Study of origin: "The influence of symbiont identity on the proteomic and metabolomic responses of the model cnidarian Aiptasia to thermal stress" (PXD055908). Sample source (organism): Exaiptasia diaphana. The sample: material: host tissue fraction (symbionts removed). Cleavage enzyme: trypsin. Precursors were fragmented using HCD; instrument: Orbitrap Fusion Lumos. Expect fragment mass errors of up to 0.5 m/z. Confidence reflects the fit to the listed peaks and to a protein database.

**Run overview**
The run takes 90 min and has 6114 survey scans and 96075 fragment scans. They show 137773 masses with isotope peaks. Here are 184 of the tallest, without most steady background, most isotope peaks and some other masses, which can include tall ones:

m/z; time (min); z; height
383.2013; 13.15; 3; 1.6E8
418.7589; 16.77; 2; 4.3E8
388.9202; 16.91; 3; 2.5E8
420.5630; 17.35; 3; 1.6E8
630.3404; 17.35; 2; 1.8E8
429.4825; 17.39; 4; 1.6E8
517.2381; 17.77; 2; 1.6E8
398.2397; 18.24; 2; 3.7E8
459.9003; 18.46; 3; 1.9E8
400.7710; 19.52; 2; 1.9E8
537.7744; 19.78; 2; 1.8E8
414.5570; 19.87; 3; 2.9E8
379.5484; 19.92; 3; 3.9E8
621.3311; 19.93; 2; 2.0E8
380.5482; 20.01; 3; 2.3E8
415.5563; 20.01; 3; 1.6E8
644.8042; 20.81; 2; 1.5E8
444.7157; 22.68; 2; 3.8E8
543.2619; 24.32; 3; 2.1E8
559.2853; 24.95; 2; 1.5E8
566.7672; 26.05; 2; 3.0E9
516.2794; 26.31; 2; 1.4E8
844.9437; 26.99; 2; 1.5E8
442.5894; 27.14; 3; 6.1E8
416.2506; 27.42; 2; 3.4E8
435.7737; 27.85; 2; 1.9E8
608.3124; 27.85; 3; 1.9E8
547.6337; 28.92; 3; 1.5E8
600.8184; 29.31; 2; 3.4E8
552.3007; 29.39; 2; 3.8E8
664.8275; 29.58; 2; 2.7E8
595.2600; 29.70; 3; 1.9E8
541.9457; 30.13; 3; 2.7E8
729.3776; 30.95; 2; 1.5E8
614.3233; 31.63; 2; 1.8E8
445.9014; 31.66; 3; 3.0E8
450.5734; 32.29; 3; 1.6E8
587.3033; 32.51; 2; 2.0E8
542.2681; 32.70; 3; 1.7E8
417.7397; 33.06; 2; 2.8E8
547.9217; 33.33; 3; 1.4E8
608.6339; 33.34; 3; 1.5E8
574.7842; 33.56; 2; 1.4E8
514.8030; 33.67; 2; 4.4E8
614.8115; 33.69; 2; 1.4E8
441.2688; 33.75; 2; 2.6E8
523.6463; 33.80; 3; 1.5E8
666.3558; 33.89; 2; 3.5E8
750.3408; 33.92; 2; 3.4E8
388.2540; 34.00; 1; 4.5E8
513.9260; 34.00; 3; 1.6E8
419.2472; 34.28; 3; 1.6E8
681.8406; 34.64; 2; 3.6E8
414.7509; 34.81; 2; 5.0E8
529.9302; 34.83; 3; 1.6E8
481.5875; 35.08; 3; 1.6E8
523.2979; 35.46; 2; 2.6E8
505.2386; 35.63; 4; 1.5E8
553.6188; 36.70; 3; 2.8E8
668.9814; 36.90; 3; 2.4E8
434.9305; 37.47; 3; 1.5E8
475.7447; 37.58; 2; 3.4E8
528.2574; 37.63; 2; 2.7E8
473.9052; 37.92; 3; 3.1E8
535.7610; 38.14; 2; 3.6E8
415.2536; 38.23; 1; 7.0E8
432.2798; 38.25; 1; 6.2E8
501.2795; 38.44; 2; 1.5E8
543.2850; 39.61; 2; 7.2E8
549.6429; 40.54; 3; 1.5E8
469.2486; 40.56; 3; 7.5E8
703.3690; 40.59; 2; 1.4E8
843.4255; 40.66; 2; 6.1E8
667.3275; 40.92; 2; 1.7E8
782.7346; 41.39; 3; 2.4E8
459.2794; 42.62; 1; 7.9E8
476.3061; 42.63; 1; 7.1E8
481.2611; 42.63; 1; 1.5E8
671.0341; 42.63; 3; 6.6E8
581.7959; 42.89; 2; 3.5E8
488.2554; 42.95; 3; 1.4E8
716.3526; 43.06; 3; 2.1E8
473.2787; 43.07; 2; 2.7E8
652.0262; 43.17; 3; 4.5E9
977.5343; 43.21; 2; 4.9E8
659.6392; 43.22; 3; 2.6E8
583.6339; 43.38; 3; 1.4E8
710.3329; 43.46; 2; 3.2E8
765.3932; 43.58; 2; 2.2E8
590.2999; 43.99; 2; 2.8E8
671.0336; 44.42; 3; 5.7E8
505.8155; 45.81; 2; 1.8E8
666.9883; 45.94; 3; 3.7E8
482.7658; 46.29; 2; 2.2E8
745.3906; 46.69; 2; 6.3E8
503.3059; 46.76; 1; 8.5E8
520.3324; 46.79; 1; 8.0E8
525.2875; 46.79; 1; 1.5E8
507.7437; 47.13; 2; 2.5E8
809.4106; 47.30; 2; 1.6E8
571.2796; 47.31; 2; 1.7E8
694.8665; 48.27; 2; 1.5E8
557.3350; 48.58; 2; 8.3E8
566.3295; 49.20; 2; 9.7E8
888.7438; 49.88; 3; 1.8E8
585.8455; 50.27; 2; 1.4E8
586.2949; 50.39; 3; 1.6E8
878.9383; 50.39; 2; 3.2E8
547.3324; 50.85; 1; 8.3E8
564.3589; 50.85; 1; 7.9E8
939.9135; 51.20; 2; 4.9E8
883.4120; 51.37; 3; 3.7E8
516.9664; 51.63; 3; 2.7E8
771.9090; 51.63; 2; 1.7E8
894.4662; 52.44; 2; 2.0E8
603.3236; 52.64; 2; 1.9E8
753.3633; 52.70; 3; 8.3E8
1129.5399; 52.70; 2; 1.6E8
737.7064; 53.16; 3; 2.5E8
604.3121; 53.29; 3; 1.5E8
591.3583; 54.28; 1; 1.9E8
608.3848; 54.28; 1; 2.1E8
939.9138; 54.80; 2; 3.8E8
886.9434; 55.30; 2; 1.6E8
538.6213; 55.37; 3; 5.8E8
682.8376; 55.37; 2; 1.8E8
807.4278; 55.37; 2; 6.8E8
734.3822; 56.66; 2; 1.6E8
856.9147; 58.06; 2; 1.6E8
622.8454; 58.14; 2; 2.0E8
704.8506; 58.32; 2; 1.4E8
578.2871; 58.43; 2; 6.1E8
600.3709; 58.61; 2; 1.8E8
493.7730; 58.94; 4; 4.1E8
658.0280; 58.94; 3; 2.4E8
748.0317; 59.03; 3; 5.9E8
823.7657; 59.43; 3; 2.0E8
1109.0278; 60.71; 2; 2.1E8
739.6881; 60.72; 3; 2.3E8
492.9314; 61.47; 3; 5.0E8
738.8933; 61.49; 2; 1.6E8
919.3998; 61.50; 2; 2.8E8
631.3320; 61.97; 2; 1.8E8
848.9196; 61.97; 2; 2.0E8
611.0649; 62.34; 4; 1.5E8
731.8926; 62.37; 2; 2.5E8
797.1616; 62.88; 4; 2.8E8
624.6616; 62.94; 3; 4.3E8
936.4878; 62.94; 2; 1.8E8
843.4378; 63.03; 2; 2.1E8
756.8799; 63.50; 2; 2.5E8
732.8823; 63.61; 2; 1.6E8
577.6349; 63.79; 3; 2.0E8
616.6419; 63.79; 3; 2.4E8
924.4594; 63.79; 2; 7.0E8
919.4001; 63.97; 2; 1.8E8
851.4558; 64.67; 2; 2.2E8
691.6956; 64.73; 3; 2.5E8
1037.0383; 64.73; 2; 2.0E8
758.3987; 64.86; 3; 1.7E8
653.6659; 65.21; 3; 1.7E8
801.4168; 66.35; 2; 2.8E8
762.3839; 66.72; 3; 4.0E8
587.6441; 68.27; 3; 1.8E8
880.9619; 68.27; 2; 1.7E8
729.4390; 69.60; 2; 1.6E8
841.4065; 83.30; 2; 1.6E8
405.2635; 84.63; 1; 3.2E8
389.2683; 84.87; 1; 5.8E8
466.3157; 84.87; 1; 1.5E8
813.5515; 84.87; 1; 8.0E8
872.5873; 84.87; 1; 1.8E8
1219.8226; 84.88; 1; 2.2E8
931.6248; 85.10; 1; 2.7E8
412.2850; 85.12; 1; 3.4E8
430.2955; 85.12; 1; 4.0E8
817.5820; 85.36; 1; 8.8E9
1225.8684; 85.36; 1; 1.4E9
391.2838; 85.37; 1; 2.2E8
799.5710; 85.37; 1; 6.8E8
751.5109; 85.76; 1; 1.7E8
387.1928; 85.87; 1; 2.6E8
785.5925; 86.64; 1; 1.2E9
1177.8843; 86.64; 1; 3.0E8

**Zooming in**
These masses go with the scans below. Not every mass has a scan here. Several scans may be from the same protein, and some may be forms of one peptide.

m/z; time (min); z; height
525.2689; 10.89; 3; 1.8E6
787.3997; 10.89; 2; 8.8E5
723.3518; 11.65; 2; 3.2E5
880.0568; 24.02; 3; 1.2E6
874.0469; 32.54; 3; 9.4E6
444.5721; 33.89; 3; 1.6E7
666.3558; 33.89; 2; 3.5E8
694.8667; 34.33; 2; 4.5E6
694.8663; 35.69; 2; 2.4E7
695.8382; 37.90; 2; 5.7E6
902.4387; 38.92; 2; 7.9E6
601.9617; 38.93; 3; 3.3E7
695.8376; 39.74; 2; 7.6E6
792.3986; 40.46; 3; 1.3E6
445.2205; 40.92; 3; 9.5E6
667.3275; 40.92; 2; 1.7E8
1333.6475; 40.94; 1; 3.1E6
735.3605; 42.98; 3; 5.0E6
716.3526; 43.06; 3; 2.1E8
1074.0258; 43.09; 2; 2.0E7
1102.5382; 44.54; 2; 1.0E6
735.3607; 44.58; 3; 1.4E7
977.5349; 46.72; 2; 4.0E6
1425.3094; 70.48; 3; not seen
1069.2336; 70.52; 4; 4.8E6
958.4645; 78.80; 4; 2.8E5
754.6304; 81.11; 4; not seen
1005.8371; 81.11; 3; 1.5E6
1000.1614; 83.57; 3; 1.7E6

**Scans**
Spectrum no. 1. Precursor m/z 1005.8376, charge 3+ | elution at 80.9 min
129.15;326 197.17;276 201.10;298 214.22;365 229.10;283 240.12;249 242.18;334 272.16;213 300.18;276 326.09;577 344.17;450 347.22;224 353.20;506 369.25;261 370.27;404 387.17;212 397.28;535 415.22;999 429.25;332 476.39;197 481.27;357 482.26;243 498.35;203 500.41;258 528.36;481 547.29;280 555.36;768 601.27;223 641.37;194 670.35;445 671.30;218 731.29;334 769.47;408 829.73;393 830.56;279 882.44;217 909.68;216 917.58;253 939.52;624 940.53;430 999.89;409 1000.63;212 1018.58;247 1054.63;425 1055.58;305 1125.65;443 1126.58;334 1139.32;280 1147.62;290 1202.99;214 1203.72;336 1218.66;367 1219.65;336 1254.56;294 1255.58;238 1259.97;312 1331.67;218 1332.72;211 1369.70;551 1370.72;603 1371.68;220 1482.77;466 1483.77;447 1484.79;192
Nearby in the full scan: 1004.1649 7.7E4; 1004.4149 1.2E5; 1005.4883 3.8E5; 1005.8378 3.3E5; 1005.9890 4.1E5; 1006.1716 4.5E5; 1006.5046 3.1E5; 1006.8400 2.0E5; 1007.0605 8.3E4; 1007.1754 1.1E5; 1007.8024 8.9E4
Fragment matches: y1-H2O at 129.15, a2 at 214.22, b2 at 242.18, y3 at 347.22, b3 at 370.27, y4 at 476.39, b4 at 498.35, y5 at 547.29, y7 at 731.29, y18 2+ at 909.68, y9 at 917.58, y10-H2O at 1000.63, y10 at 1018.58, y11 at 1147.62, y23 2+ at 1202.99, y12 at 1218.66, y12 iso1 at 1219.65, y24 2+ at 1259.97, y13 at 1331.67, y13 iso1 at 1332.72, b26 2+ at 1370.72
Suggested sequence: QLQQLEDDLDAAESKLAETSVALAEAEK, 98%
Source protein: Tropomyosin (A0A913Y901)

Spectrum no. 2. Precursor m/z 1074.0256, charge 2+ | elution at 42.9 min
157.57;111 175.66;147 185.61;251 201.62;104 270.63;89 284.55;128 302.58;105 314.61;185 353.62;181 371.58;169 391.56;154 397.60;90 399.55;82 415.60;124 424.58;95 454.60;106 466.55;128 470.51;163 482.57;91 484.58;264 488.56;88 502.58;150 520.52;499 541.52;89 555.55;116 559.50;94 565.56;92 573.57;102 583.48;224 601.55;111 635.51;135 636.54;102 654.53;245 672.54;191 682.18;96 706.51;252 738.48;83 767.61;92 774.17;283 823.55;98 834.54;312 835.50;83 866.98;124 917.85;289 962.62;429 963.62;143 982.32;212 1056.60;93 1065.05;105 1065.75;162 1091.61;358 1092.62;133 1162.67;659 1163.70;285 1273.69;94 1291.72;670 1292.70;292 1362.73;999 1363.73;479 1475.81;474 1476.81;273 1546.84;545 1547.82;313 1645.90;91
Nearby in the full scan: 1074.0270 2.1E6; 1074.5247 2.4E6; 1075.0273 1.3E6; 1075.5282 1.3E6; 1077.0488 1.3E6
Fragment matches: y4 at 520.52, b6-H2O at 583.48, b6 at 601.55, y5 at 635.51, b7-H2O at 654.53, b7 at 672.54, y12 2+ at 682.18, y6 at 706.51, y13 2+ at 738.48, b8-H2O at 767.61, y14 2+ at 774.17, y15 2+ at 823.55, y7 at 834.54, y7 iso1 at 835.50, y16 2+ at 866.98, y17 2+ at 917.85, y8 at 962.62, y8 iso1 at 963.62, y18 2+ at 982.32, b11 at 1056.60, precursor-H2O 2+ at 1065.05, y9 at 1091.61, y9 iso1 at 1092.62, y10 at 1162.67, y10 iso1 at 1163.70, y11-H2O at 1273.69, y11 at 1291.72, y11 iso1 at 1292.70, y12 at 1362.73, y12 iso1 at 1363.73, y13 at 1475.81, y13 iso1 at 1476.81, y14 at 1546.84, y14 iso1 at 1547.82, y15 at 1645.90
Suggested sequence: LAETSVALAEAEKQADESER, 99%
Source protein: Tropomyosin (A0A913Y901)

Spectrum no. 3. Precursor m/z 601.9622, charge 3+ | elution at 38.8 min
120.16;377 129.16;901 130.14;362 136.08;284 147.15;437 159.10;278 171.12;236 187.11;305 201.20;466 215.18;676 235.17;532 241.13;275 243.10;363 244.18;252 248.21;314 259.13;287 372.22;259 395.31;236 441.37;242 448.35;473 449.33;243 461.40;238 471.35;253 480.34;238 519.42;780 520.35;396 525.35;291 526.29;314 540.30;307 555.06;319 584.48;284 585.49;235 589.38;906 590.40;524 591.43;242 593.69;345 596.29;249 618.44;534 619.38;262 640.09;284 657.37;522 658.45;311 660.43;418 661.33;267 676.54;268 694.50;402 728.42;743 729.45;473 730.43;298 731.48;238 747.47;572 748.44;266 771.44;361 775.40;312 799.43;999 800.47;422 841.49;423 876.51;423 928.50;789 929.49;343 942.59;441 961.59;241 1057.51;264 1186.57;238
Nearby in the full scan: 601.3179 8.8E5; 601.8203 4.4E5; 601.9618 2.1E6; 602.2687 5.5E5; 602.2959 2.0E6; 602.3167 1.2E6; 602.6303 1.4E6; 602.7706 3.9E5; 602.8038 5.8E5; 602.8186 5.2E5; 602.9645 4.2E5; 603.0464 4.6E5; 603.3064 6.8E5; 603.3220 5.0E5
Fragment matches: y1-H2O at 129.16, y1 at 147.15, y2 at 248.21, y4 at 448.35, b4 at 471.35, y5 at 519.42, b5-NH3 at 525.35, b11 2+ at 593.69, precursor-H2O 3+ at 596.29, y6 at 618.44, y6 iso1 at 619.38, b6 at 657.37, b7 at 728.42, y7 at 747.47, y7 iso1 at 748.44, b8 at 799.43, b8 iso1 at 800.47, y8 at 876.51, b9 at 928.50, b9 iso1 at 929.49, b10 at 1057.51, b11 at 1186.57
Suggested sequence: ANERADAAEEEVASLTK, 99%
Source protein: Tropomyosin (A0A913Y901)

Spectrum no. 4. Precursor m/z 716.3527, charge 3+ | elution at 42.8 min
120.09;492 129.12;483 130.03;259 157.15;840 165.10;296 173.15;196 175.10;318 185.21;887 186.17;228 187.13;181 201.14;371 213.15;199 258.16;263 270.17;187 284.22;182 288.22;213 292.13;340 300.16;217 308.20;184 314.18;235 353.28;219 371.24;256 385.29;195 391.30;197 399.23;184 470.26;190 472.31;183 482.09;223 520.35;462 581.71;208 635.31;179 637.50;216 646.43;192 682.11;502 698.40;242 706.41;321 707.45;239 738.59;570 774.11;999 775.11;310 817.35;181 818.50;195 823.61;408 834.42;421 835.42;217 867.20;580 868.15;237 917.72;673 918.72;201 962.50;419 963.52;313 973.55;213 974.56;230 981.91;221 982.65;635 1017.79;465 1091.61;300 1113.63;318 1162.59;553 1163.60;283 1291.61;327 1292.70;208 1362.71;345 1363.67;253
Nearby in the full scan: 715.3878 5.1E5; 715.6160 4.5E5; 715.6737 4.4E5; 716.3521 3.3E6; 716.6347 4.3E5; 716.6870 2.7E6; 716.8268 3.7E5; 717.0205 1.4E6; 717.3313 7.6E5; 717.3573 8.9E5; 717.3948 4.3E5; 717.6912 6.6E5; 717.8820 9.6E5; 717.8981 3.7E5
Same neutral mass as scan 2, in a different charge state and at about the same time. Shared peaks include that scan's y12, y12 2+, y13 2+, y14 2+, y15 2+, y16 2+, y17 2+ and y18 2+.
Fragment matches: a2 or y1-H2O at 157.15, y1 at 175.10, b2 at 185.21, b3 at 314.18, y3 at 391.30, y8 2+ at 482.09, y4 at 520.35, y10 2+ at 581.71, y5 at 635.31, y11-H2O 2+ at 637.50, y11 2+ at 646.43, y12 2+ at 682.11, y6 at 706.41, y13 2+ at 738.59, y14 2+ at 774.11, y7-NH3 at 817.35, y15 2+ at 823.61, y7 at 834.42, y7 iso1 at 835.42, y16 2+ at 867.20, y17 2+ at 917.72, y8 at 962.50, y8 iso1 at 963.52, y18 2+ at 981.91, y19 2+ at 1017.79, y9 at 1091.61, y10 at 1162.59, y10 iso1 at 1163.60, y11 at 1291.61, y11 iso1 at 1292.70, y12 at 1362.71, y12 iso1 at 1363.67
Suggested sequence: LAETSVALAEAEKQADESER, 99%
Source protein: Tropomyosin (A0A913Y901)

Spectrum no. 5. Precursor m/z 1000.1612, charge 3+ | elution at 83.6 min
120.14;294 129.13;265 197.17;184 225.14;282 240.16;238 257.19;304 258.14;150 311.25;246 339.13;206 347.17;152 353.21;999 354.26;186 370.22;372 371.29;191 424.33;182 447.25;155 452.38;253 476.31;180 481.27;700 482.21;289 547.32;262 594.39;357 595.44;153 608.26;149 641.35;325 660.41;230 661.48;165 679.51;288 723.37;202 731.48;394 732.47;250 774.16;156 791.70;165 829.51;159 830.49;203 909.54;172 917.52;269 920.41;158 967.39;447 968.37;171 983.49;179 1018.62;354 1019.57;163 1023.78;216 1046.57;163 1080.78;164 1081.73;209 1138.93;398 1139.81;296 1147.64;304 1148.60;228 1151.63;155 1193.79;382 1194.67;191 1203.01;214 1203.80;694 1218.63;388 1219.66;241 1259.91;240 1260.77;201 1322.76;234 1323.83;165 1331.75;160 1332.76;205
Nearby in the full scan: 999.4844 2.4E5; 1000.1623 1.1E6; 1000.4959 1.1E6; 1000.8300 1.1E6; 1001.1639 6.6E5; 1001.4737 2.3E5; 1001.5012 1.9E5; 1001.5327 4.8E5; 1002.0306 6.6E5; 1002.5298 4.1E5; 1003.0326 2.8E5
Against scan 1, the neutral mass is about 17.03 Da lighter. The peaks in common include scan 1's y9, y10, y11, y12, y13, y18 2+, y23 2+ and y24 2+. Shifted by that mass: scan 1's b2 to 225.14, b3 to 353.21, b4 to 481.27.
Fragment matches: y1-H2O at 129.13, a2 at 197.17, b2 at 225.14, y3 at 347.17, b3 at 353.21, b3 iso1 at 354.26, y4 at 476.31, b4 at 481.27, b4 iso1 at 482.21, y5 at 547.32, b5 at 594.39, b5 iso1 at 595.44, y6 at 660.41, b6 at 723.37, y7 at 731.48, y15 2+ at 774.16, y16-H2O 2+ at 829.51, y8 at 830.49, y18 2+ at 909.54, y9 at 917.52, y19 2+ at 967.39, y10 at 1018.62, y10 iso1 at 1019.57, y20 2+ at 1023.78, y22 2+ at 1138.93, y11 at 1147.64, y11 iso1 at 1148.60, y23 2+ at 1203.01, y12 at 1218.63, y12 iso1 at 1219.66, y24 2+ at 1259.91, y13 at 1331.75
Suggested sequence: [Gln->pyro-Glu]-QLQQLEDDLDAAESKLAETSVALAEAEK, 99%
Source protein: Tropomyosin (A0A913Y901)

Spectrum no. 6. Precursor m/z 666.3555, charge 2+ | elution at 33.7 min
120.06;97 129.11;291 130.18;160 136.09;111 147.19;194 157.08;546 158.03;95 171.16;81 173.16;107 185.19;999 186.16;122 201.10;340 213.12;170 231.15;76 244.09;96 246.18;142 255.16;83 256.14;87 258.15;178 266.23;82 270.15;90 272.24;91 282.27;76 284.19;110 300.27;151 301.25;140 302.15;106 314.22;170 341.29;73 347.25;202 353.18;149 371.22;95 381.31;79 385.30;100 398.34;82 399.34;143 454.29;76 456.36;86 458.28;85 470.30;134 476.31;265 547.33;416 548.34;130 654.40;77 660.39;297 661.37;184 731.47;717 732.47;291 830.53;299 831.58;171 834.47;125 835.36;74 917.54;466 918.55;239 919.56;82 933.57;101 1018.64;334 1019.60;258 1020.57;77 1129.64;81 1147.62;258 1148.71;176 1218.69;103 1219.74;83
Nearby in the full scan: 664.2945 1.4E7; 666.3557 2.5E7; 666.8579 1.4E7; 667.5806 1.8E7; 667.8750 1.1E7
Relative to scan 4, this peptide measures about 815.34 Da lighter. Shared peaks include scan 4's b2 and b3. Shifted by that mass: scan 4's y8 to 147.19 (y1 here), y10 to 347.25 (y3 here), y11 to 476.31 (y4 here), y12 to 547.33 (y5 here).
Fragment matches: y1-H2O at 129.11, y1 at 147.19, a2 at 157.08, b2 at 185.19, y2-H2O at 258.15, b3 at 314.22, y3 at 347.25, y4-H2O at 458.28, y4 at 476.31, y5 at 547.33, y5 iso1 at 548.34, b7-H2O at 654.40, y6 at 660.39, y7 at 731.47, y7 iso1 at 732.47, y8 at 830.53, y8 iso1 at 831.58, y9 at 917.54, y9 iso1 at 918.55, y10 at 1018.64, y10 iso1 at 1019.60, y11-H2O at 1129.64, y11 at 1147.62, y11 iso1 at 1148.71, y12 at 1218.69, y12 iso1 at 1219.74
Suggested sequence: LAETSVALAEAEK, 99%
Source protein: Tropomyosin (A0A913Y901)

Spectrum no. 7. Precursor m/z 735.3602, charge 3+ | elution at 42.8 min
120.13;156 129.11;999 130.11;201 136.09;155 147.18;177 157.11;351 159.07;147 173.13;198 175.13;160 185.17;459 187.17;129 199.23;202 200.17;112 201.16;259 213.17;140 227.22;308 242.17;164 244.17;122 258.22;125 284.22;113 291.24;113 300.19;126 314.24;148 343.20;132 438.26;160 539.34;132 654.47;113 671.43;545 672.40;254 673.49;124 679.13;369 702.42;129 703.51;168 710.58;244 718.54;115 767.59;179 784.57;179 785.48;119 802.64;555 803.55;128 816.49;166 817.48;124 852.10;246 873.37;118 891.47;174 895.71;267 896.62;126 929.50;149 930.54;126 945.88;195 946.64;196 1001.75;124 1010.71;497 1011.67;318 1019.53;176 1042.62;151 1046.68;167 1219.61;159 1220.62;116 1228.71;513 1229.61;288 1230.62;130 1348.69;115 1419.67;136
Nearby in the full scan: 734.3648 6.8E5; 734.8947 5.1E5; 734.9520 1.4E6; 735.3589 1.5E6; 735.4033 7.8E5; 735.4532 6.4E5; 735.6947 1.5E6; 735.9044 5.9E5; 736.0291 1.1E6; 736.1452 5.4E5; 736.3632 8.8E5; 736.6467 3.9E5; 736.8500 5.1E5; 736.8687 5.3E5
Fragment matches: a2 or y1-H2O at 157.11, y1 at 175.13, b2 at 185.17, b3 at 314.24, y2-H2O at 343.20, b7-H2O at 654.47, y12 2+ at 710.58, y14 2+ at 802.64, y15 2+ at 852.10, y7-H2O at 873.37, y7 at 891.47, y16 2+ at 895.71, y17 2+ at 945.88, y18 2+ at 1010.71, y8 at 1019.53, y10 at 1219.61, y10 iso1 at 1220.62, y11 at 1348.69, y12 at 1419.67
Suggested sequence: LAETSVALAEAEKQADESE[Carbamidomethyl]R, 35%; alternatively LAETSVALAEAEKQADE[Carbamidomethyl]SER, 20%; alternatively LAETSVALAEAEKQAD[Carbamidomethyl]ESER, 15%
The site of the modification is ambiguous.
Source protein: Tropomyosin (A0A913Y901), if the peptide is right

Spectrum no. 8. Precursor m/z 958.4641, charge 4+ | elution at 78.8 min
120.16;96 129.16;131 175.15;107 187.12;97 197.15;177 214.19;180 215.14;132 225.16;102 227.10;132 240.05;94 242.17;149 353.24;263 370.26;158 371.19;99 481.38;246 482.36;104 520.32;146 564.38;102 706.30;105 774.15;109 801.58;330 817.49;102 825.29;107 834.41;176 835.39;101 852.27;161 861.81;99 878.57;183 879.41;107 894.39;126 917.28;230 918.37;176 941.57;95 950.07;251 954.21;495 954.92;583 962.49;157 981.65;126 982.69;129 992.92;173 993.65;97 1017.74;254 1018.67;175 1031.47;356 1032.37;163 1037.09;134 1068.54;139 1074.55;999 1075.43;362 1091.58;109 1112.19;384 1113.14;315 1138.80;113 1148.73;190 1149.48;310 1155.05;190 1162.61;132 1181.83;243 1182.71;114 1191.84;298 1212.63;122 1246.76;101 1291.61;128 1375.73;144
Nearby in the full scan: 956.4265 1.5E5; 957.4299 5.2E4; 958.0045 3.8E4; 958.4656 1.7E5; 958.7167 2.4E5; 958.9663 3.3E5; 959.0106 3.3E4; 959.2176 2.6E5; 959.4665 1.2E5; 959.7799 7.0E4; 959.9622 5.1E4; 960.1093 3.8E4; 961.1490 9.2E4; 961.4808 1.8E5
Compared with scan 1, this peptide measures about 815.34 Da heavier. The peaks in common include scan 1's b2 and b3. Shifted by that mass: scan 1's y3 to 1162.61 (y10 here), y4 to 1291.61 (y11 here).
Fragment matches: y1 at 175.15, a2 at 214.19, b2-NH3 at 225.16, b2 at 242.17, b3-NH3 at 353.24, b3 at 370.26, y4 at 520.32, y6 at 706.30, y14 2+ at 774.15, y7 at 834.41, y7 iso1 at 835.39, y25 3+ at 878.57, precursor-H2O 4+ at 954.21, y27 3+ at 954.92, y8 at 962.49, y28 3+ at 992.92, y19 2+ at 1017.74, y29 3+ at 1031.47, y9 at 1091.58, y31 3+ at 1112.19, y10 at 1162.61, y22 2+ at 1181.83, y11 at 1291.61
Suggested sequence: QLQQLEDDLDAAESKLAETSVALAEAEKQADESER, 99%
Source protein: Tropomyosin (A0A913Y901)

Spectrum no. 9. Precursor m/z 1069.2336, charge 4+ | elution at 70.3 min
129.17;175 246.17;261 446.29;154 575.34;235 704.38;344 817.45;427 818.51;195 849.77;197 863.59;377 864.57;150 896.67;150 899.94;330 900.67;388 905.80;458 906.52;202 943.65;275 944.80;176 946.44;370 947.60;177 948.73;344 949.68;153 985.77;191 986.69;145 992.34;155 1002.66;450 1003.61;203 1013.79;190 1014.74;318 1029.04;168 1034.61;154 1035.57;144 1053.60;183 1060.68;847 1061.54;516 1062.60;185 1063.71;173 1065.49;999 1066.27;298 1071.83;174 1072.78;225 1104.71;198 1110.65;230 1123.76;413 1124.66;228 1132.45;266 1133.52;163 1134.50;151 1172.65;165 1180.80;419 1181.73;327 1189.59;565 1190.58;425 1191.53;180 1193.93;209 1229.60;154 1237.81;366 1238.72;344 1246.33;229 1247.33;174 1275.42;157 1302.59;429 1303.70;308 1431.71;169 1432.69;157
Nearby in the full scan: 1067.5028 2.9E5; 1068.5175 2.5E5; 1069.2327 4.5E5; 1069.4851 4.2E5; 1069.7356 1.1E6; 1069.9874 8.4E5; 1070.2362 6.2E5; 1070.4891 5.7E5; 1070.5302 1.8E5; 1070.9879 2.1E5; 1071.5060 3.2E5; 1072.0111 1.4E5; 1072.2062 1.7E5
Fragment matches: y2 at 246.17, y4 at 446.29, y5 at 575.34, y6 at 704.38, y7 at 817.45, y7 iso1 at 818.51, b15 2+ at 863.59, b23 3+ at 905.80, y8 or b8 at 946.44, b24 3+ at 948.73, b17 2+ at 1002.66, y9 at 1060.68, y9 iso1 at 1061.54, y18 2+ at 1071.83, b19 2+ at 1123.76, b10 at 1132.45, b10 iso1 at 1133.52, b20 2+ at 1180.80, y10 at 1189.59, y10 iso1 at 1190.58, y20 2+ at 1193.93, b21 2+ at 1237.81, y21 2+ at 1275.42, y11 at 1302.59, y11 iso1 at 1303.70, y12 at 1431.71
Suggested sequence: [Gln->pyro-Glu]-QYNDANTRADEAQQHYDEINNKLQELENELEEAEAR, 99%
Source protein: Tropomyosin (A0A913Y901)

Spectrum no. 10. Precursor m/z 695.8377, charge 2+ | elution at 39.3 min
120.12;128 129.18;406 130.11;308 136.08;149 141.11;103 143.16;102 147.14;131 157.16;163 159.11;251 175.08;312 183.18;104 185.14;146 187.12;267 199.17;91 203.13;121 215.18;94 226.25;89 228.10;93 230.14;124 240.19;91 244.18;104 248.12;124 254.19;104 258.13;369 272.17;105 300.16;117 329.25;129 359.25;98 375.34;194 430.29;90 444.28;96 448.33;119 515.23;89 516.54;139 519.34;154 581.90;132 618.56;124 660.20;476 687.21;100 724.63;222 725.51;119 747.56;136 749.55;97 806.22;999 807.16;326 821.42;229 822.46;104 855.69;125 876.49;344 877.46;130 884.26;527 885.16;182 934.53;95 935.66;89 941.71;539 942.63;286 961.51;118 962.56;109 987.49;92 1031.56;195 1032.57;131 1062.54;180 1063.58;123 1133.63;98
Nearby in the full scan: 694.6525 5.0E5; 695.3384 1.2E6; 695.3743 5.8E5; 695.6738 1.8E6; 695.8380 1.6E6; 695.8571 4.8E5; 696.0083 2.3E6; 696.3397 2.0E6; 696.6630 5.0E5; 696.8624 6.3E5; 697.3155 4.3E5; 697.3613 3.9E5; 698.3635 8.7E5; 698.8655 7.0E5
Against scan 3, the neutral mass is about 413.20 Da lighter. Recurring here: that scan's y1, y2, y4, y5, y7 and y8. Shifted by that mass: that scan's b9 to 515.23 (b5 here).
Fragment matches: y1-H2O at 129.18, y1 at 147.14, a2 at 159.11, b2 at 187.12, a3 or y2-H2O at 230.14, b3-H2O at 240.19, y2 at 248.12, b3 at 258.13, b4 at 329.25, y4-H2O at 430.29, y4 at 448.33, b5 at 515.23, y5 at 519.34, y12 2+ at 660.20, y7 at 747.56, y8 at 876.49, y8 iso1 at 877.46, y9 at 1062.54, y9 iso1 at 1063.58, y10 at 1133.63
Suggested sequence: ADAAE[Carbamidomethyl]EEVASLTK, 90%
Source protein: Tropomyosin (A0A913Y901)

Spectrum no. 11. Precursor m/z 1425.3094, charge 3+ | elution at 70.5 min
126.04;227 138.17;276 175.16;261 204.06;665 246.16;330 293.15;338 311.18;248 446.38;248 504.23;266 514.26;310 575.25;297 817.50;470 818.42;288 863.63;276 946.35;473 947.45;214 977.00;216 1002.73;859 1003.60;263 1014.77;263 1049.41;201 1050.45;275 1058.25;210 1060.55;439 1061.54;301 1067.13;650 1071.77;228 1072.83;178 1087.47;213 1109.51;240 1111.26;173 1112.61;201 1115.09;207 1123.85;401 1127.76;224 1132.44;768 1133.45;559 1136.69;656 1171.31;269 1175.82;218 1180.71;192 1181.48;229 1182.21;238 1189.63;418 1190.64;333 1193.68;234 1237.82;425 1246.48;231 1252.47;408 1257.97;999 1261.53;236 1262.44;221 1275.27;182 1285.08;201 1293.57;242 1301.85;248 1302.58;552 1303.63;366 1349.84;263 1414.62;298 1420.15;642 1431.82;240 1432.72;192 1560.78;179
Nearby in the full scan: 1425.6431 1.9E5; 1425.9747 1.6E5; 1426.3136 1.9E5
The same neutral mass as scan 9, in a different charge state and at about the same time. Shared peaks include that scan's y5, y7, y9, y10, y11, y18 2+, y20 2+ and y21 2+.
Fragment matches: b2 2+ at 138.17, y1 at 175.16, y2 at 246.16, b4 at 504.23, y5 at 575.25, y7 at 817.50, y7 iso1 at 818.42, b15 2+ at 863.63, b8 or y8 at 946.35, b17 2+ at 1002.73, y9 at 1060.55, y9 iso1 at 1061.54, b18 2+ at 1067.13, y18 2+ at 1071.77, b19 2+ at 1123.85, b10 at 1132.44, b10 iso1 at 1133.45, b20 2+ at 1180.71, y10 at 1189.63, y10 iso1 at 1190.64, y20 2+ at 1193.68, b21 2+ at 1237.82, y32 3+ at 1257.97, b11 at 1261.53, b11 iso1 at 1262.44, y21 2+ at 1275.27, b22 2+ at 1301.85, y11 at 1302.58, y11 iso1 at 1303.63, y12-NH3 at 1414.62
Suggested sequence: [Gln->pyro-Glu]-QYNDANTRADEAQQHYDEINNKLQELENELEEAEAR, 99%
Source protein: Tropomyosin (A0A913Y901)

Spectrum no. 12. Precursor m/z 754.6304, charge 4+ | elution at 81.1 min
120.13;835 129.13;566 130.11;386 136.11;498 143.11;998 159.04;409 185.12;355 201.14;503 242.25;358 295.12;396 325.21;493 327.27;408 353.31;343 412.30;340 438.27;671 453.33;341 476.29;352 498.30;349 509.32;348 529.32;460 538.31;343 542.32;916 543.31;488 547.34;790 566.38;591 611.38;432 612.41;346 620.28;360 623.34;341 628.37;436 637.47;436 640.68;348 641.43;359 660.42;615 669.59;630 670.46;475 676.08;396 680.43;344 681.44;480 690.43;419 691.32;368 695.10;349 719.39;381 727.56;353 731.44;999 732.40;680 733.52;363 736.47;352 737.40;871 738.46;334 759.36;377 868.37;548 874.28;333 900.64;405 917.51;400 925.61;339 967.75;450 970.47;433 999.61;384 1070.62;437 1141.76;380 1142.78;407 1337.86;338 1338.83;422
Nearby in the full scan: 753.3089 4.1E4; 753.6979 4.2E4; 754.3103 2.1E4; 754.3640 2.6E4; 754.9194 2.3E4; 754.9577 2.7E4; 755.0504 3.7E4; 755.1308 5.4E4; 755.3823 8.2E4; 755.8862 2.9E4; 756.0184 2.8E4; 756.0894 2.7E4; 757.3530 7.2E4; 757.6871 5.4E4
Same neutral mass as scan 1, at another charge and at about the same time. Shared peaks include that scan's b2, b4, y4, y5, y7 and y9.
Fragment matches: y1-H2O at 129.13, b2 at 242.25, y4 at 476.29, b4 at 498.30, y5 at 547.34, b5 at 611.38, y6 at 660.42, y7 at 731.44, y17 2+ at 874.28, y9 at 917.51, b8 at 970.47, b18 2+ at 999.61
Suggested sequence: QLQQLEDDLDAAESKLAETSVALAEAEK, 90%
Source protein: Tropomyosin (A0A913Y901)

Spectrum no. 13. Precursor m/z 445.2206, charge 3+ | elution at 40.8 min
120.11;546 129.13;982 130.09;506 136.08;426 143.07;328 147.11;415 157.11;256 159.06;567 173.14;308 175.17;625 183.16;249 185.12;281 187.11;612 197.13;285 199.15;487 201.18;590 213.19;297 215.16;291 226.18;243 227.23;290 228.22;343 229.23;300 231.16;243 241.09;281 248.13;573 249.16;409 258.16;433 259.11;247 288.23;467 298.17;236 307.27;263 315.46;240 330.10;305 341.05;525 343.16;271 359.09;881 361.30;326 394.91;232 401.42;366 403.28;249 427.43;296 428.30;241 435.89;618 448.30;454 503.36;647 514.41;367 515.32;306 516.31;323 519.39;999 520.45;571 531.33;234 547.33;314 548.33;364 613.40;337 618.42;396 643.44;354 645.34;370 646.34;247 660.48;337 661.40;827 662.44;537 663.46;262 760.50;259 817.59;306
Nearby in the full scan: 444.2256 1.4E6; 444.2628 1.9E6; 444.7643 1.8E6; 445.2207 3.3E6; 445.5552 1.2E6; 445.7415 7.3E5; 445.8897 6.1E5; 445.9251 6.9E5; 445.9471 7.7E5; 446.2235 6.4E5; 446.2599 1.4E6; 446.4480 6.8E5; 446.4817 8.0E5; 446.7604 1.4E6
Relative to scan 10, the neutral mass is about 57.02 Da lighter. The peaks in common include that scan's b2, b3, y1, y2, y4 and y5.
Fragment matches: y1-H2O at 129.13, y1 at 147.11, a2 at 159.06, b2 at 187.11, y2-NH3 at 231.16, y2 at 248.13, b3 at 258.16, y3 at 361.30, y4 at 448.30, y9 2+ at 503.36, y5 at 519.39, y6 at 618.42
Suggested sequence: ADAAEEEVASLTK, 99%
Source protein: Tropomyosin (A0A913Y901)

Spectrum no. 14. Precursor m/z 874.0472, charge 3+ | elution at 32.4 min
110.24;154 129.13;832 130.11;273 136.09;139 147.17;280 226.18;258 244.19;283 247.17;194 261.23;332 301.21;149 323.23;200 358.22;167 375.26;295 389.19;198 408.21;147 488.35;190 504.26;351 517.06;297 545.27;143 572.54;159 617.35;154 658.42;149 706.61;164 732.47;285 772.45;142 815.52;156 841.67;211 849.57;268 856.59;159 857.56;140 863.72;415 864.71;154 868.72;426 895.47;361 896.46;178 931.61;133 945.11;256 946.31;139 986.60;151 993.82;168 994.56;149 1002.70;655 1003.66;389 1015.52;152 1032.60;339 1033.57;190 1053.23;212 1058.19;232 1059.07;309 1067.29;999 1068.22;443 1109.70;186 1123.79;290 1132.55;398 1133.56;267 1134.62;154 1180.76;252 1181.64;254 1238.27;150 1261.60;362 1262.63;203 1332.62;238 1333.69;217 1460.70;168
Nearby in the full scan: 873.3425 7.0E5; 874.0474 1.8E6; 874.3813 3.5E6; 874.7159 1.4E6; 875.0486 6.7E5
Relative to scan 9, this peptide measures about 1653.79 Da lighter. The peaks in common include that scan's b10, b15 2+, b17 2+, b19 2+ and b20 2+.
Fragment matches: imm. H at 110.24, y1-H2O at 129.13, imm. Y at 136.09, y1 at 147.17, y2-NH3 at 244.19, a2 at 247.17, y2 at 261.23, y3-NH3 at 358.22, y3 at 375.26, b3 at 389.19, y4 at 488.35, b4 at 504.26, y8 2+ at 517.06, y5 at 617.35, y18 3+ at 706.61, y6 at 732.47, b7-H2O at 772.45, b15 2+ at 863.72, y7 at 895.47, y7 iso1 at 896.46, b16 2+ at 945.11, b17 2+ at 1002.70, y8-NH3 at 1015.52, y8 at 1032.60, y8 iso1 at 1033.57, b18-H2O 2+ at 1058.19, y18 2+ at 1059.07, b18 2+ at 1067.29, b19 2+ at 1123.79, b10 at 1132.55, b10 iso1 at 1133.56, b20 2+ at 1180.76, b11 at 1261.60, b11 iso1 at 1262.63, b12 at 1332.62, b12 iso1 at 1333.69, b13 at 1460.70
Suggested sequence: [Gln->pyro-Glu]-QYNDANTRADEAQQHYDEINNK, 99%
Source protein: Tropomyosin (A0A913Y901)

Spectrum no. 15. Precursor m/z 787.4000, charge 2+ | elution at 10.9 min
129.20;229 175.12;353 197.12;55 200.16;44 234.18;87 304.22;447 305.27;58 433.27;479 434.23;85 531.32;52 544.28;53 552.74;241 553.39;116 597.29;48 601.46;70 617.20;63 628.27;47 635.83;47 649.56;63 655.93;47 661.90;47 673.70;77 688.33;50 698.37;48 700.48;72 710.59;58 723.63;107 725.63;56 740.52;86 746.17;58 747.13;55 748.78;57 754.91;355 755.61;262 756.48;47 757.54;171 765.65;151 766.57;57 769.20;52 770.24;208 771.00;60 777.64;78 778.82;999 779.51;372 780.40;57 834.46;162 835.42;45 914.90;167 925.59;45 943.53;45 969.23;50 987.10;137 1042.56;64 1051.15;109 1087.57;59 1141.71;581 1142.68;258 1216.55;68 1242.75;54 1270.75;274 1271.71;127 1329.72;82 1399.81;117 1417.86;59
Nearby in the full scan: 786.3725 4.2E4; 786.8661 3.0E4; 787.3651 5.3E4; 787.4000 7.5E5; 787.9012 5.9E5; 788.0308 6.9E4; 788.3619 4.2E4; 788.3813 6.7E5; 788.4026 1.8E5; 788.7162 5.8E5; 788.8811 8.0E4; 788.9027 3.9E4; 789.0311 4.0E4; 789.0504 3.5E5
Fragment matches: y1 at 175.12, a2 at 200.16, y2 at 304.22, y3 at 433.27, y3 iso1 at 434.23, y4-NH3 at 531.32, y9 2+ at 552.74, y12 2+ at 723.63, b6 at 740.52, precursor-H2O 2+ at 778.82, y7 at 834.46, y7 iso1 at 835.42, b8 at 925.59, y9-NH3 at 1087.57, b10 at 1141.71, b10 iso1 at 1142.68, y10-NH3 at 1216.55, a11 at 1242.75, b11 at 1270.75, b11 iso1 at 1271.71, y11-NH3 at 1329.72, b12 at 1399.81
Suggested sequence: KVLENRGQTDEER, 99%
Source protein: Tropomyosin (A0A913Y901)

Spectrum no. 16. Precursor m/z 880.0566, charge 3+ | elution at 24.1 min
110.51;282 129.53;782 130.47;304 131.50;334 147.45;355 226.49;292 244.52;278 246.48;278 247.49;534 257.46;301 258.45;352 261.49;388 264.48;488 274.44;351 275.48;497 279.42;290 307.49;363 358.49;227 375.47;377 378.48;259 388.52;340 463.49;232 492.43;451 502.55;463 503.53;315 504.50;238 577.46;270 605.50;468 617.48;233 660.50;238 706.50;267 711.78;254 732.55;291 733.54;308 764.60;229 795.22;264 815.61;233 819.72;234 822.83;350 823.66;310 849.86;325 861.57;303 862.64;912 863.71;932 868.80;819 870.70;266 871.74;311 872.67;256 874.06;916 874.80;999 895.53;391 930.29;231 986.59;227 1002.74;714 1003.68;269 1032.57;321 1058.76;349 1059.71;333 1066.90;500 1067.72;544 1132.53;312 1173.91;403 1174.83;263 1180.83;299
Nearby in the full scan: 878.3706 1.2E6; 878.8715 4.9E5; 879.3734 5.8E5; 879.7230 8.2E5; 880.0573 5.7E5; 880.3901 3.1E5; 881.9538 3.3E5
Fragment matches: imm. H at 110.51, y2 2+ at 131.50, y1 at 147.45, y2 at 261.49, a2 at 264.48, y3-NH3 at 358.49, y3 at 375.47, a3 at 378.48, y5 at 617.48, b6 at 706.50, y6 at 732.55, precursor-H2O 3+ at 874.06, y7 at 895.53, y8 at 1032.57, y20 2+ at 1173.91
Suggested sequence: QYNDANTRADEAQQHYDEINNK via the M+1 peak, 99%
Source protein: Tropomyosin (A0A913Y901)

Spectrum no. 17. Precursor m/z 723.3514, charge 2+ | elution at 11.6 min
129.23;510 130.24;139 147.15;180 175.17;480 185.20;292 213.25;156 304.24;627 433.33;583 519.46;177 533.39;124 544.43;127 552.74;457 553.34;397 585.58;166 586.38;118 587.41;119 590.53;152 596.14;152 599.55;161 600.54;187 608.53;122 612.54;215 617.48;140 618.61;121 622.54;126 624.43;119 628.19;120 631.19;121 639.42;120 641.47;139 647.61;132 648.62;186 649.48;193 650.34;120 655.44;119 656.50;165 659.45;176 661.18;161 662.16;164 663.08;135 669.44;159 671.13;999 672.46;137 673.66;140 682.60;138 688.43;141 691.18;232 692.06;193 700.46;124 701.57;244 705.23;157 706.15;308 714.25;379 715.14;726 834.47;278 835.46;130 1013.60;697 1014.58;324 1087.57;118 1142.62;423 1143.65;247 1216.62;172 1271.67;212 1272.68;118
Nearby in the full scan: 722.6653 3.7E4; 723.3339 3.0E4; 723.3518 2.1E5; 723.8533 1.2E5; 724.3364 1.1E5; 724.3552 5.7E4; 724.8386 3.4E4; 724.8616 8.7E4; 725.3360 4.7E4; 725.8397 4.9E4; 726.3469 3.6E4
Against scan 15, the neutral mass is about 128.10 Da lighter. The peaks in common include scan 15's y1, y2, y3, y7 and y9 2+. Moved by the same mass: scan 15's b6 to 612.54 (b5 here), b10 to 1013.60 (b9 here), b11 to 1142.62 (b10 here), b12 to 1271.67 (b11 here).
Fragment matches: y1 at 175.17, a2 at 185.20, b2 at 213.25, y2 at 304.24, y3 at 433.33, y9 2+ at 552.74, b5 at 612.54, y10 2+ at 617.48, a6 at 641.47, y5 at 649.48, b6 at 669.44, precursor-H2O 2+ at 714.25, y7 at 834.47, y7 iso1 at 835.46, b9 at 1013.60, b9 iso1 at 1014.58, y9-NH3 at 1087.57, b10 at 1142.62, b10 iso1 at 1143.65, y10-NH3 at 1216.62, b11 at 1271.67, b11 iso1 at 1272.68
Suggested sequence: VLENRGQTDEER, 98%
Source protein: Tropomyosin (A0A913Y901)

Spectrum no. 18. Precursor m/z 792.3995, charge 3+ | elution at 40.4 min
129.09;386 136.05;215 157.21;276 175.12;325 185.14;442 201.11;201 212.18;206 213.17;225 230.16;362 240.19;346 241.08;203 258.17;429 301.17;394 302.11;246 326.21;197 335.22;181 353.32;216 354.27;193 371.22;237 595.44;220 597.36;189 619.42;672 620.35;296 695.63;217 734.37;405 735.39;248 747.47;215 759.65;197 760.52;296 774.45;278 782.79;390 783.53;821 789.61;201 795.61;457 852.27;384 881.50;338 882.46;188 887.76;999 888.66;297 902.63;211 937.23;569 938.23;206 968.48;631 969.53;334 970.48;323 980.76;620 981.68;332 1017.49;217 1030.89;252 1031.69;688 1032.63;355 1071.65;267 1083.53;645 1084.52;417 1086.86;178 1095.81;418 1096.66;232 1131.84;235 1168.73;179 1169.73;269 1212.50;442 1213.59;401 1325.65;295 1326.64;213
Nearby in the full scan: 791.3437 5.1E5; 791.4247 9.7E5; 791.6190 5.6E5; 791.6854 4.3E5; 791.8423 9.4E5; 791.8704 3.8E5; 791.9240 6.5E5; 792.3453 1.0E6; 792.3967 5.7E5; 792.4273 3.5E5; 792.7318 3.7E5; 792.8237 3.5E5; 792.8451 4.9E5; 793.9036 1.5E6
Fragment matches: a2 or y1-H2O at 157.21, y1 at 175.12, b2 at 185.14, y10 2+ at 595.44, y12 2+ at 695.63, b21 3+ at 734.37, y6 at 747.47, y14 2+ at 795.61, y15 2+ at 852.27, y16 2+ at 887.76, y17 2+ at 937.23, y18 2+ at 980.76, y19 2+ at 1030.89, y20 2+ at 1095.81
Suggested sequence: LAETSVALAEAEKQADESERAR via the M+1 peak, 99%
Source protein: Tropomyosin (A0A913Y901)

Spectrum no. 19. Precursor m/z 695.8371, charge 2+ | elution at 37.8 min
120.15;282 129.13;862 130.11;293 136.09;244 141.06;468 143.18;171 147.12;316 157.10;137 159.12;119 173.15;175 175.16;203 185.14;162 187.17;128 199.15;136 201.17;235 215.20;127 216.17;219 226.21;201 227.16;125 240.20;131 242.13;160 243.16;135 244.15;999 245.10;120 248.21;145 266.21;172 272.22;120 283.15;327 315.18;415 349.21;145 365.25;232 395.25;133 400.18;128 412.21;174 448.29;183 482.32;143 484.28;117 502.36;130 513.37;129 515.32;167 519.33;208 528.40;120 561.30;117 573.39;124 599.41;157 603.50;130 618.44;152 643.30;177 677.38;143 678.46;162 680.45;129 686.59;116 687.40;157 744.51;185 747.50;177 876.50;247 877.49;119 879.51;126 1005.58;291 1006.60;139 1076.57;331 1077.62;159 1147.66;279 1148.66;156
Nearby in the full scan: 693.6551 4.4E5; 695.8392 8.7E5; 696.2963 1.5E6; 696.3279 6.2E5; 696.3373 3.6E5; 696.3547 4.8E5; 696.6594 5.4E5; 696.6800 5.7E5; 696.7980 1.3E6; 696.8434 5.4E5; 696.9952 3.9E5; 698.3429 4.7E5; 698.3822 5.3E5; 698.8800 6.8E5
Same precursor as scan 10, but 2 min earlier. A modification may sit on another residue here, which would move the fragments between the two sites. Shared peaks include that scan's b5, y1, y2, y4, y5, y7 and y8.
Fragment matches: b1 at 129.13, y1 at 147.12, a2 at 216.17, b2-H2O at 226.21, b2 at 244.15, y2 at 248.21, b3 at 315.18, y4 at 448.29, y5-NH3 at 502.36, b5 at 515.32, y5 at 519.33, y6 at 618.44, y7 at 747.50, y8 at 876.50, y8 iso1 at 877.49, y9 at 1005.58, y9 iso1 at 1006.60, y10 at 1076.57, y10 iso1 at 1077.62, y11 at 1147.66, y11 iso1 at 1148.66
Suggested sequence: [Carbamidomethyl]-ADAAEEEVASLTK, 55%; alternatively AD[Carbamidomethyl]AAEEEVASLTK, 35%
The site of the modification is ambiguous.
Source protein: Tropomyosin (A0A913Y901)

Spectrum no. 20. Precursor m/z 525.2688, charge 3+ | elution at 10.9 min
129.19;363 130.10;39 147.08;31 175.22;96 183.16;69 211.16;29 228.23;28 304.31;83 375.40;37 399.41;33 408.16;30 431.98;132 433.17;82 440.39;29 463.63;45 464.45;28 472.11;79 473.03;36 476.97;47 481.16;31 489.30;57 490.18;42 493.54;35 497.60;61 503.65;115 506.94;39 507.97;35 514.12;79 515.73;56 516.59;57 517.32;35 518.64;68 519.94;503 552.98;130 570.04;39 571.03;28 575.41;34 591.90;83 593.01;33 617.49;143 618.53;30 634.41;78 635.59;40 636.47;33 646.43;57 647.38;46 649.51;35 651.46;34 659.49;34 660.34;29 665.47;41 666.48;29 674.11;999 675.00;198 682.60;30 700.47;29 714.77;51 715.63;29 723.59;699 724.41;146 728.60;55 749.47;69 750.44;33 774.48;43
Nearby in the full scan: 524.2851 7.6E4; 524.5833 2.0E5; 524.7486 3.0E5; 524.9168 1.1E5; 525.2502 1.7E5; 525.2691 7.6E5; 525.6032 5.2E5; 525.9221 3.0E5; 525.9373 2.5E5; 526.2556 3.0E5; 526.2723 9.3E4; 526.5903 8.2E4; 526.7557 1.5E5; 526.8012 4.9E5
Same neutral mass as scan 15, at another charge and at about the same time. The peaks in common include that scan's y1, y2, y9 2+ and y12 2+.
Fragment matches: y1 at 175.22, b2 at 228.23, y2 at 304.31, y9 2+ at 552.98, y10 2+ at 617.49, y11 2+ at 674.11, y12 2+ at 723.59
Suggested sequence: KVLENRGQTDEER, 99%
Source protein: Tropomyosin (A0A913Y901)

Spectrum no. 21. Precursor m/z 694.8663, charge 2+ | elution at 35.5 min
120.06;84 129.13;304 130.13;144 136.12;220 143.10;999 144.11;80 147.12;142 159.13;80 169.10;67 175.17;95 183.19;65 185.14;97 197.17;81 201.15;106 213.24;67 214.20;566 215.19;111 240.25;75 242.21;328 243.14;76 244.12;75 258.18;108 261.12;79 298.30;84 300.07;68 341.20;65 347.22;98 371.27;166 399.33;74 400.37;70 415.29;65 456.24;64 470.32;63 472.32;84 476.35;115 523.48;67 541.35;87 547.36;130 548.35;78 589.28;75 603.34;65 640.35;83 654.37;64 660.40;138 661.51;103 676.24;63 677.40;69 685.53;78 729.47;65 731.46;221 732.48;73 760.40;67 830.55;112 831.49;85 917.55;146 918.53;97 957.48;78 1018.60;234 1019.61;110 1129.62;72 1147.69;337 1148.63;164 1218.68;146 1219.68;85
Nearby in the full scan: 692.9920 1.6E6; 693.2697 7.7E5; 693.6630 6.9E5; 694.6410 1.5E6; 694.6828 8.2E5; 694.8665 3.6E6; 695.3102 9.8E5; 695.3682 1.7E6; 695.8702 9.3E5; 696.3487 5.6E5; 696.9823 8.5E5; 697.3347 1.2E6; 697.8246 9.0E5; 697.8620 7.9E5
Relative to scan 6, the neutral mass is about 57.02 Da heavier. Shared peaks include scan 6's y5, y6, y7, y8, y9, y10, y11 and y12. Shifted by that mass: scan 6's b2 to 242.21, b3 to 371.27.
Fragment matches: y1-H2O at 129.13, a1 at 143.10, y1 at 147.12, a2 at 214.20, b2 at 242.21, y2-H2O at 258.18, y3 at 347.22, b3 at 371.27, b4 at 472.32, y4 at 476.35, b5-H2O at 541.35, y5 at 547.36, b6-H2O at 640.35, y6 at 660.40, b7 at 729.47, y7 at 731.46, y7 iso1 at 732.48, y8 at 830.55, y9 at 917.55, y9 iso1 at 918.53, y10 at 1018.60, y10 iso1 at 1019.61, y11-H2O at 1129.62, y11 at 1147.69, y11 iso1 at 1148.63, y12 at 1218.68, y12 iso1 at 1219.68
Suggested sequence: [Carbamidomethyl]-LAETSVALAEAEK, 85%
Source protein: Tropomyosin (A0A913Y901)

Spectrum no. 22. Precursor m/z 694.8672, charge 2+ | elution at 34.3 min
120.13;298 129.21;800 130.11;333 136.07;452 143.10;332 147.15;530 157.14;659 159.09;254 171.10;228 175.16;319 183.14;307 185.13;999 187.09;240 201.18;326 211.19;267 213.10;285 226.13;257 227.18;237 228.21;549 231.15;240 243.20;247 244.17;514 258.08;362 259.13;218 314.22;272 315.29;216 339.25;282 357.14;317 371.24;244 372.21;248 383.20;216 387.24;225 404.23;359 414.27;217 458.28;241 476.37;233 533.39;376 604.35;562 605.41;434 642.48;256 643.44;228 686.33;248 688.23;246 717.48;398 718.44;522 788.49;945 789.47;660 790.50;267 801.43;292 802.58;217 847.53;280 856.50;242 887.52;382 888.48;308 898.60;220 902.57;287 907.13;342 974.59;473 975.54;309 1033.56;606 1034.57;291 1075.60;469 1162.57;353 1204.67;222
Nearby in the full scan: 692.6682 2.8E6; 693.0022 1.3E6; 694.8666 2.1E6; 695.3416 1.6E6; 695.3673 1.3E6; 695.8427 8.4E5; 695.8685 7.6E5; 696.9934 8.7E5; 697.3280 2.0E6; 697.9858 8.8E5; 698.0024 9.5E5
Relative to scan 6, the neutral mass is about 57.02 Da heavier. Shared peaks include that scan's b2, b3 and y1. Moved by the same mass: that scan's y3 to 404.23, y4 to 533.39, y5 to 604.35, y6 to 717.48, y7 to 788.49.
Fragment matches: y1-H2O at 129.21, y1 at 147.15, a2 at 157.14, b2 at 185.13, b3 at 314.22, a4 or y3-NH3 at 387.24, y3 at 404.23, y4 at 533.39, y5 at 604.35, y6 at 717.48, y7 at 788.49, b9 at 856.50, y8 at 887.52, y9 at 974.59, y9 iso1 at 975.54, y10 at 1075.60, y11 at 1204.67
Suggested sequence: LAETSVALAEAE[Carbamidomethyl]K, 70%
Source protein: Tropomyosin (A0A913Y901), if the peptide is right

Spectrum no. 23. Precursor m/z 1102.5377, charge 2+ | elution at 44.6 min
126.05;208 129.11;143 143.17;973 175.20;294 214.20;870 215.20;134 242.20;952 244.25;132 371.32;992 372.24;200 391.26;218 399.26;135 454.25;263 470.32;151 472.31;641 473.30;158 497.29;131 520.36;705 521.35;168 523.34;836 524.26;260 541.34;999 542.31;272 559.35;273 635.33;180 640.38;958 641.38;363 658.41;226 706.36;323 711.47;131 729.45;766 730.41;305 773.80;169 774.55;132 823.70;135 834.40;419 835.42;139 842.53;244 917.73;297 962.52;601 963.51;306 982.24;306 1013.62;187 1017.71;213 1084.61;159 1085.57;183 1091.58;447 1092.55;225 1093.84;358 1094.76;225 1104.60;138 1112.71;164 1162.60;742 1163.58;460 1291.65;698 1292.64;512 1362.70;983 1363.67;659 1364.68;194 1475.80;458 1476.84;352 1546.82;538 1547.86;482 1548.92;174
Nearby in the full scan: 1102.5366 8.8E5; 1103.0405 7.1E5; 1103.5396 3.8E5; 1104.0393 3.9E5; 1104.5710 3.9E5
Against scan 2, the neutral mass is about 57.02 Da heavier. The peaks in common include that scan's y11, y12, y13, y14, y14 2+, y15 2+, y17 2+ and y18 2+. Moved by the same mass: that scan's b6 to 658.41, b7 to 729.45.
Fragment matches: a1 at 143.17, y1 at 175.20, a2 at 214.20, b2 at 242.20, b3 at 371.32, b3 iso1 at 372.24, y3 at 391.26, b4-H2O at 454.25, b4 at 472.31, b4 iso1 at 473.30, y4 at 520.36, y4 iso1 at 521.35, b5-H2O at 541.34, b5-H2O iso1 at 542.31, b5 at 559.35, y5 at 635.33, b6-H2O at 640.38, b6-H2O iso1 at 641.38, b6 at 658.41, y6 at 706.36, b7-H2O at 711.47, b7 at 729.45, b7 iso1 at 730.41, y14 2+ at 773.80, y15 2+ at 823.70, y7 at 834.40, y7 iso1 at 835.42, b8 at 842.53, y17 2+ at 917.73, y8 at 962.52, y8 iso1 at 963.51, y18 2+ at 982.24, y19 2+ at 1017.71, y9 at 1091.58, y9 iso1 at 1092.55, precursor-H2O 2+ at 1093.84, y10 at 1162.60, y10 iso1 at 1163.58, y11 at 1291.65, y11 iso1 at 1292.64, y12 at 1362.70, y12 iso1 at 1363.67, y13 at 1475.80, y13 iso1 at 1476.84, y14 at 1546.82, y14 iso1 at 1547.86
Suggested sequence: [Carbamidomethyl]-LAETSVALAEAEKQADESER, 90%
Source protein: Tropomyosin (A0A913Y901)

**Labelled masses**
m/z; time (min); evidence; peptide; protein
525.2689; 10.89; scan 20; KVLENRGQTDEER; Tropomyosin (A0A913Y901)
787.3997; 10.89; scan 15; KVLENRGQTDEER; Tropomyosin (A0A913Y901)
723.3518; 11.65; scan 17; VLENRGQTDEER; Tropomyosin (A0A913Y901)
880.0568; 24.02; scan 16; QYNDANTRADEAQQHYDEINNK via the M+1 peak; Tropomyosin (A0A913Y901)
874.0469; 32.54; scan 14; [Gln->pyro-Glu]-QYNDANTRADEAQQHYDEINNK; Tropomyosin (A0A913Y901)
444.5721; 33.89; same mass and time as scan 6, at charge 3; LAETSVALAEAEK; Tropomyosin (A0A913Y901)
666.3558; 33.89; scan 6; LAETSVALAEAEK; Tropomyosin (A0A913Y901)
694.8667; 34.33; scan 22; LAETSVALAEAE[Carbamidomethyl]K (uncertain); Tropomyosin (A0A913Y901), if the peptide is right
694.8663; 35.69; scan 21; [Carbamidomethyl]-LAETSVALAEAEK; Tropomyosin (A0A913Y901)
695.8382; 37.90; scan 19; [Carbamidomethyl]-ADAAEEEVASLTK (site uncertain); Tropomyosin (A0A913Y901)
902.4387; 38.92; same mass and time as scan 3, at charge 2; ANERADAAEEEVASLTK; Tropomyosin (A0A913Y901)
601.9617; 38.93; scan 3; ANERADAAEEEVASLTK; Tropomyosin (A0A913Y901)
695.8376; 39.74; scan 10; ADAAE[Carbamidomethyl]EEVASLTK; Tropomyosin (A0A913Y901)
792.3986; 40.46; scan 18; LAETSVALAEAEKQADESERAR via the M+1 peak; Tropomyosin (A0A913Y901)
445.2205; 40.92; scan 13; ADAAEEEVASLTK; Tropomyosin (A0A913Y901)
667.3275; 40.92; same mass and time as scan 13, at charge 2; ADAAEEEVASLTK; Tropomyosin (A0A913Y901)
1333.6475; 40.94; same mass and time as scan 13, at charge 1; ADAAEEEVASLTK; Tropomyosin (A0A913Y901)
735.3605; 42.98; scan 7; LAETSVALAEAEKQADESE[Carbamidomethyl]R (only a guess); Tropomyosin (A0A913Y901), if the peptide is right
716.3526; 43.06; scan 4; LAETSVALAEAEKQADESER; Tropomyosin (A0A913Y901)
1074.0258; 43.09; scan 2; LAETSVALAEAEKQADESER; Tropomyosin (A0A913Y901)
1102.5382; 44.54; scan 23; [Carbamidomethyl]-LAETSVALAEAEKQADESER; Tropomyosin (A0A913Y901)
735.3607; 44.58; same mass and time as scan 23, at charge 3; [Carbamidomethyl]-LAETSVALAEAEKQADESER; Tropomyosin (A0A913Y901)
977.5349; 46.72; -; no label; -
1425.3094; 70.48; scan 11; [Gln->pyro-Glu]-QYNDANTRADEAQQHYDEINNKLQELENELEEAEAR; Tropomyosin (A0A913Y901)
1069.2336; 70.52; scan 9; [Gln->pyro-Glu]-QYNDANTRADEAQQHYDEINNKLQELENELEEAEAR; Tropomyosin (A0A913Y901)
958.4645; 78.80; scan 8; QLQQLEDDLDAAESKLAETSVALAEAEKQADESER; Tropomyosin (A0A913Y901)
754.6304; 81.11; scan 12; QLQQLEDDLDAAESKLAETSVALAEAEK; Tropomyosin (A0A913Y901)
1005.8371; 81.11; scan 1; QLQQLEDDLDAAESKLAETSVALAEAEK; Tropomyosin (A0A913Y901)
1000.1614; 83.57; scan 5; [Gln->pyro-Glu]-QLQQLEDDLDAAESKLAETSVALAEAEK; Tropomyosin (A0A913Y901)

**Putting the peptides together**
- Scans 1, 2, 3, 4, 5, 6, 8, 9, 10, 11, 12, 13, 14, 15, 16, 17, 18, 19, 20, 21 and 23: 11 peptides of Tropomyosin (A0A913Y901). These scans cover residues 32-98 and 105-140 of its 242 residues. Scans 7 and 22 may belong here too.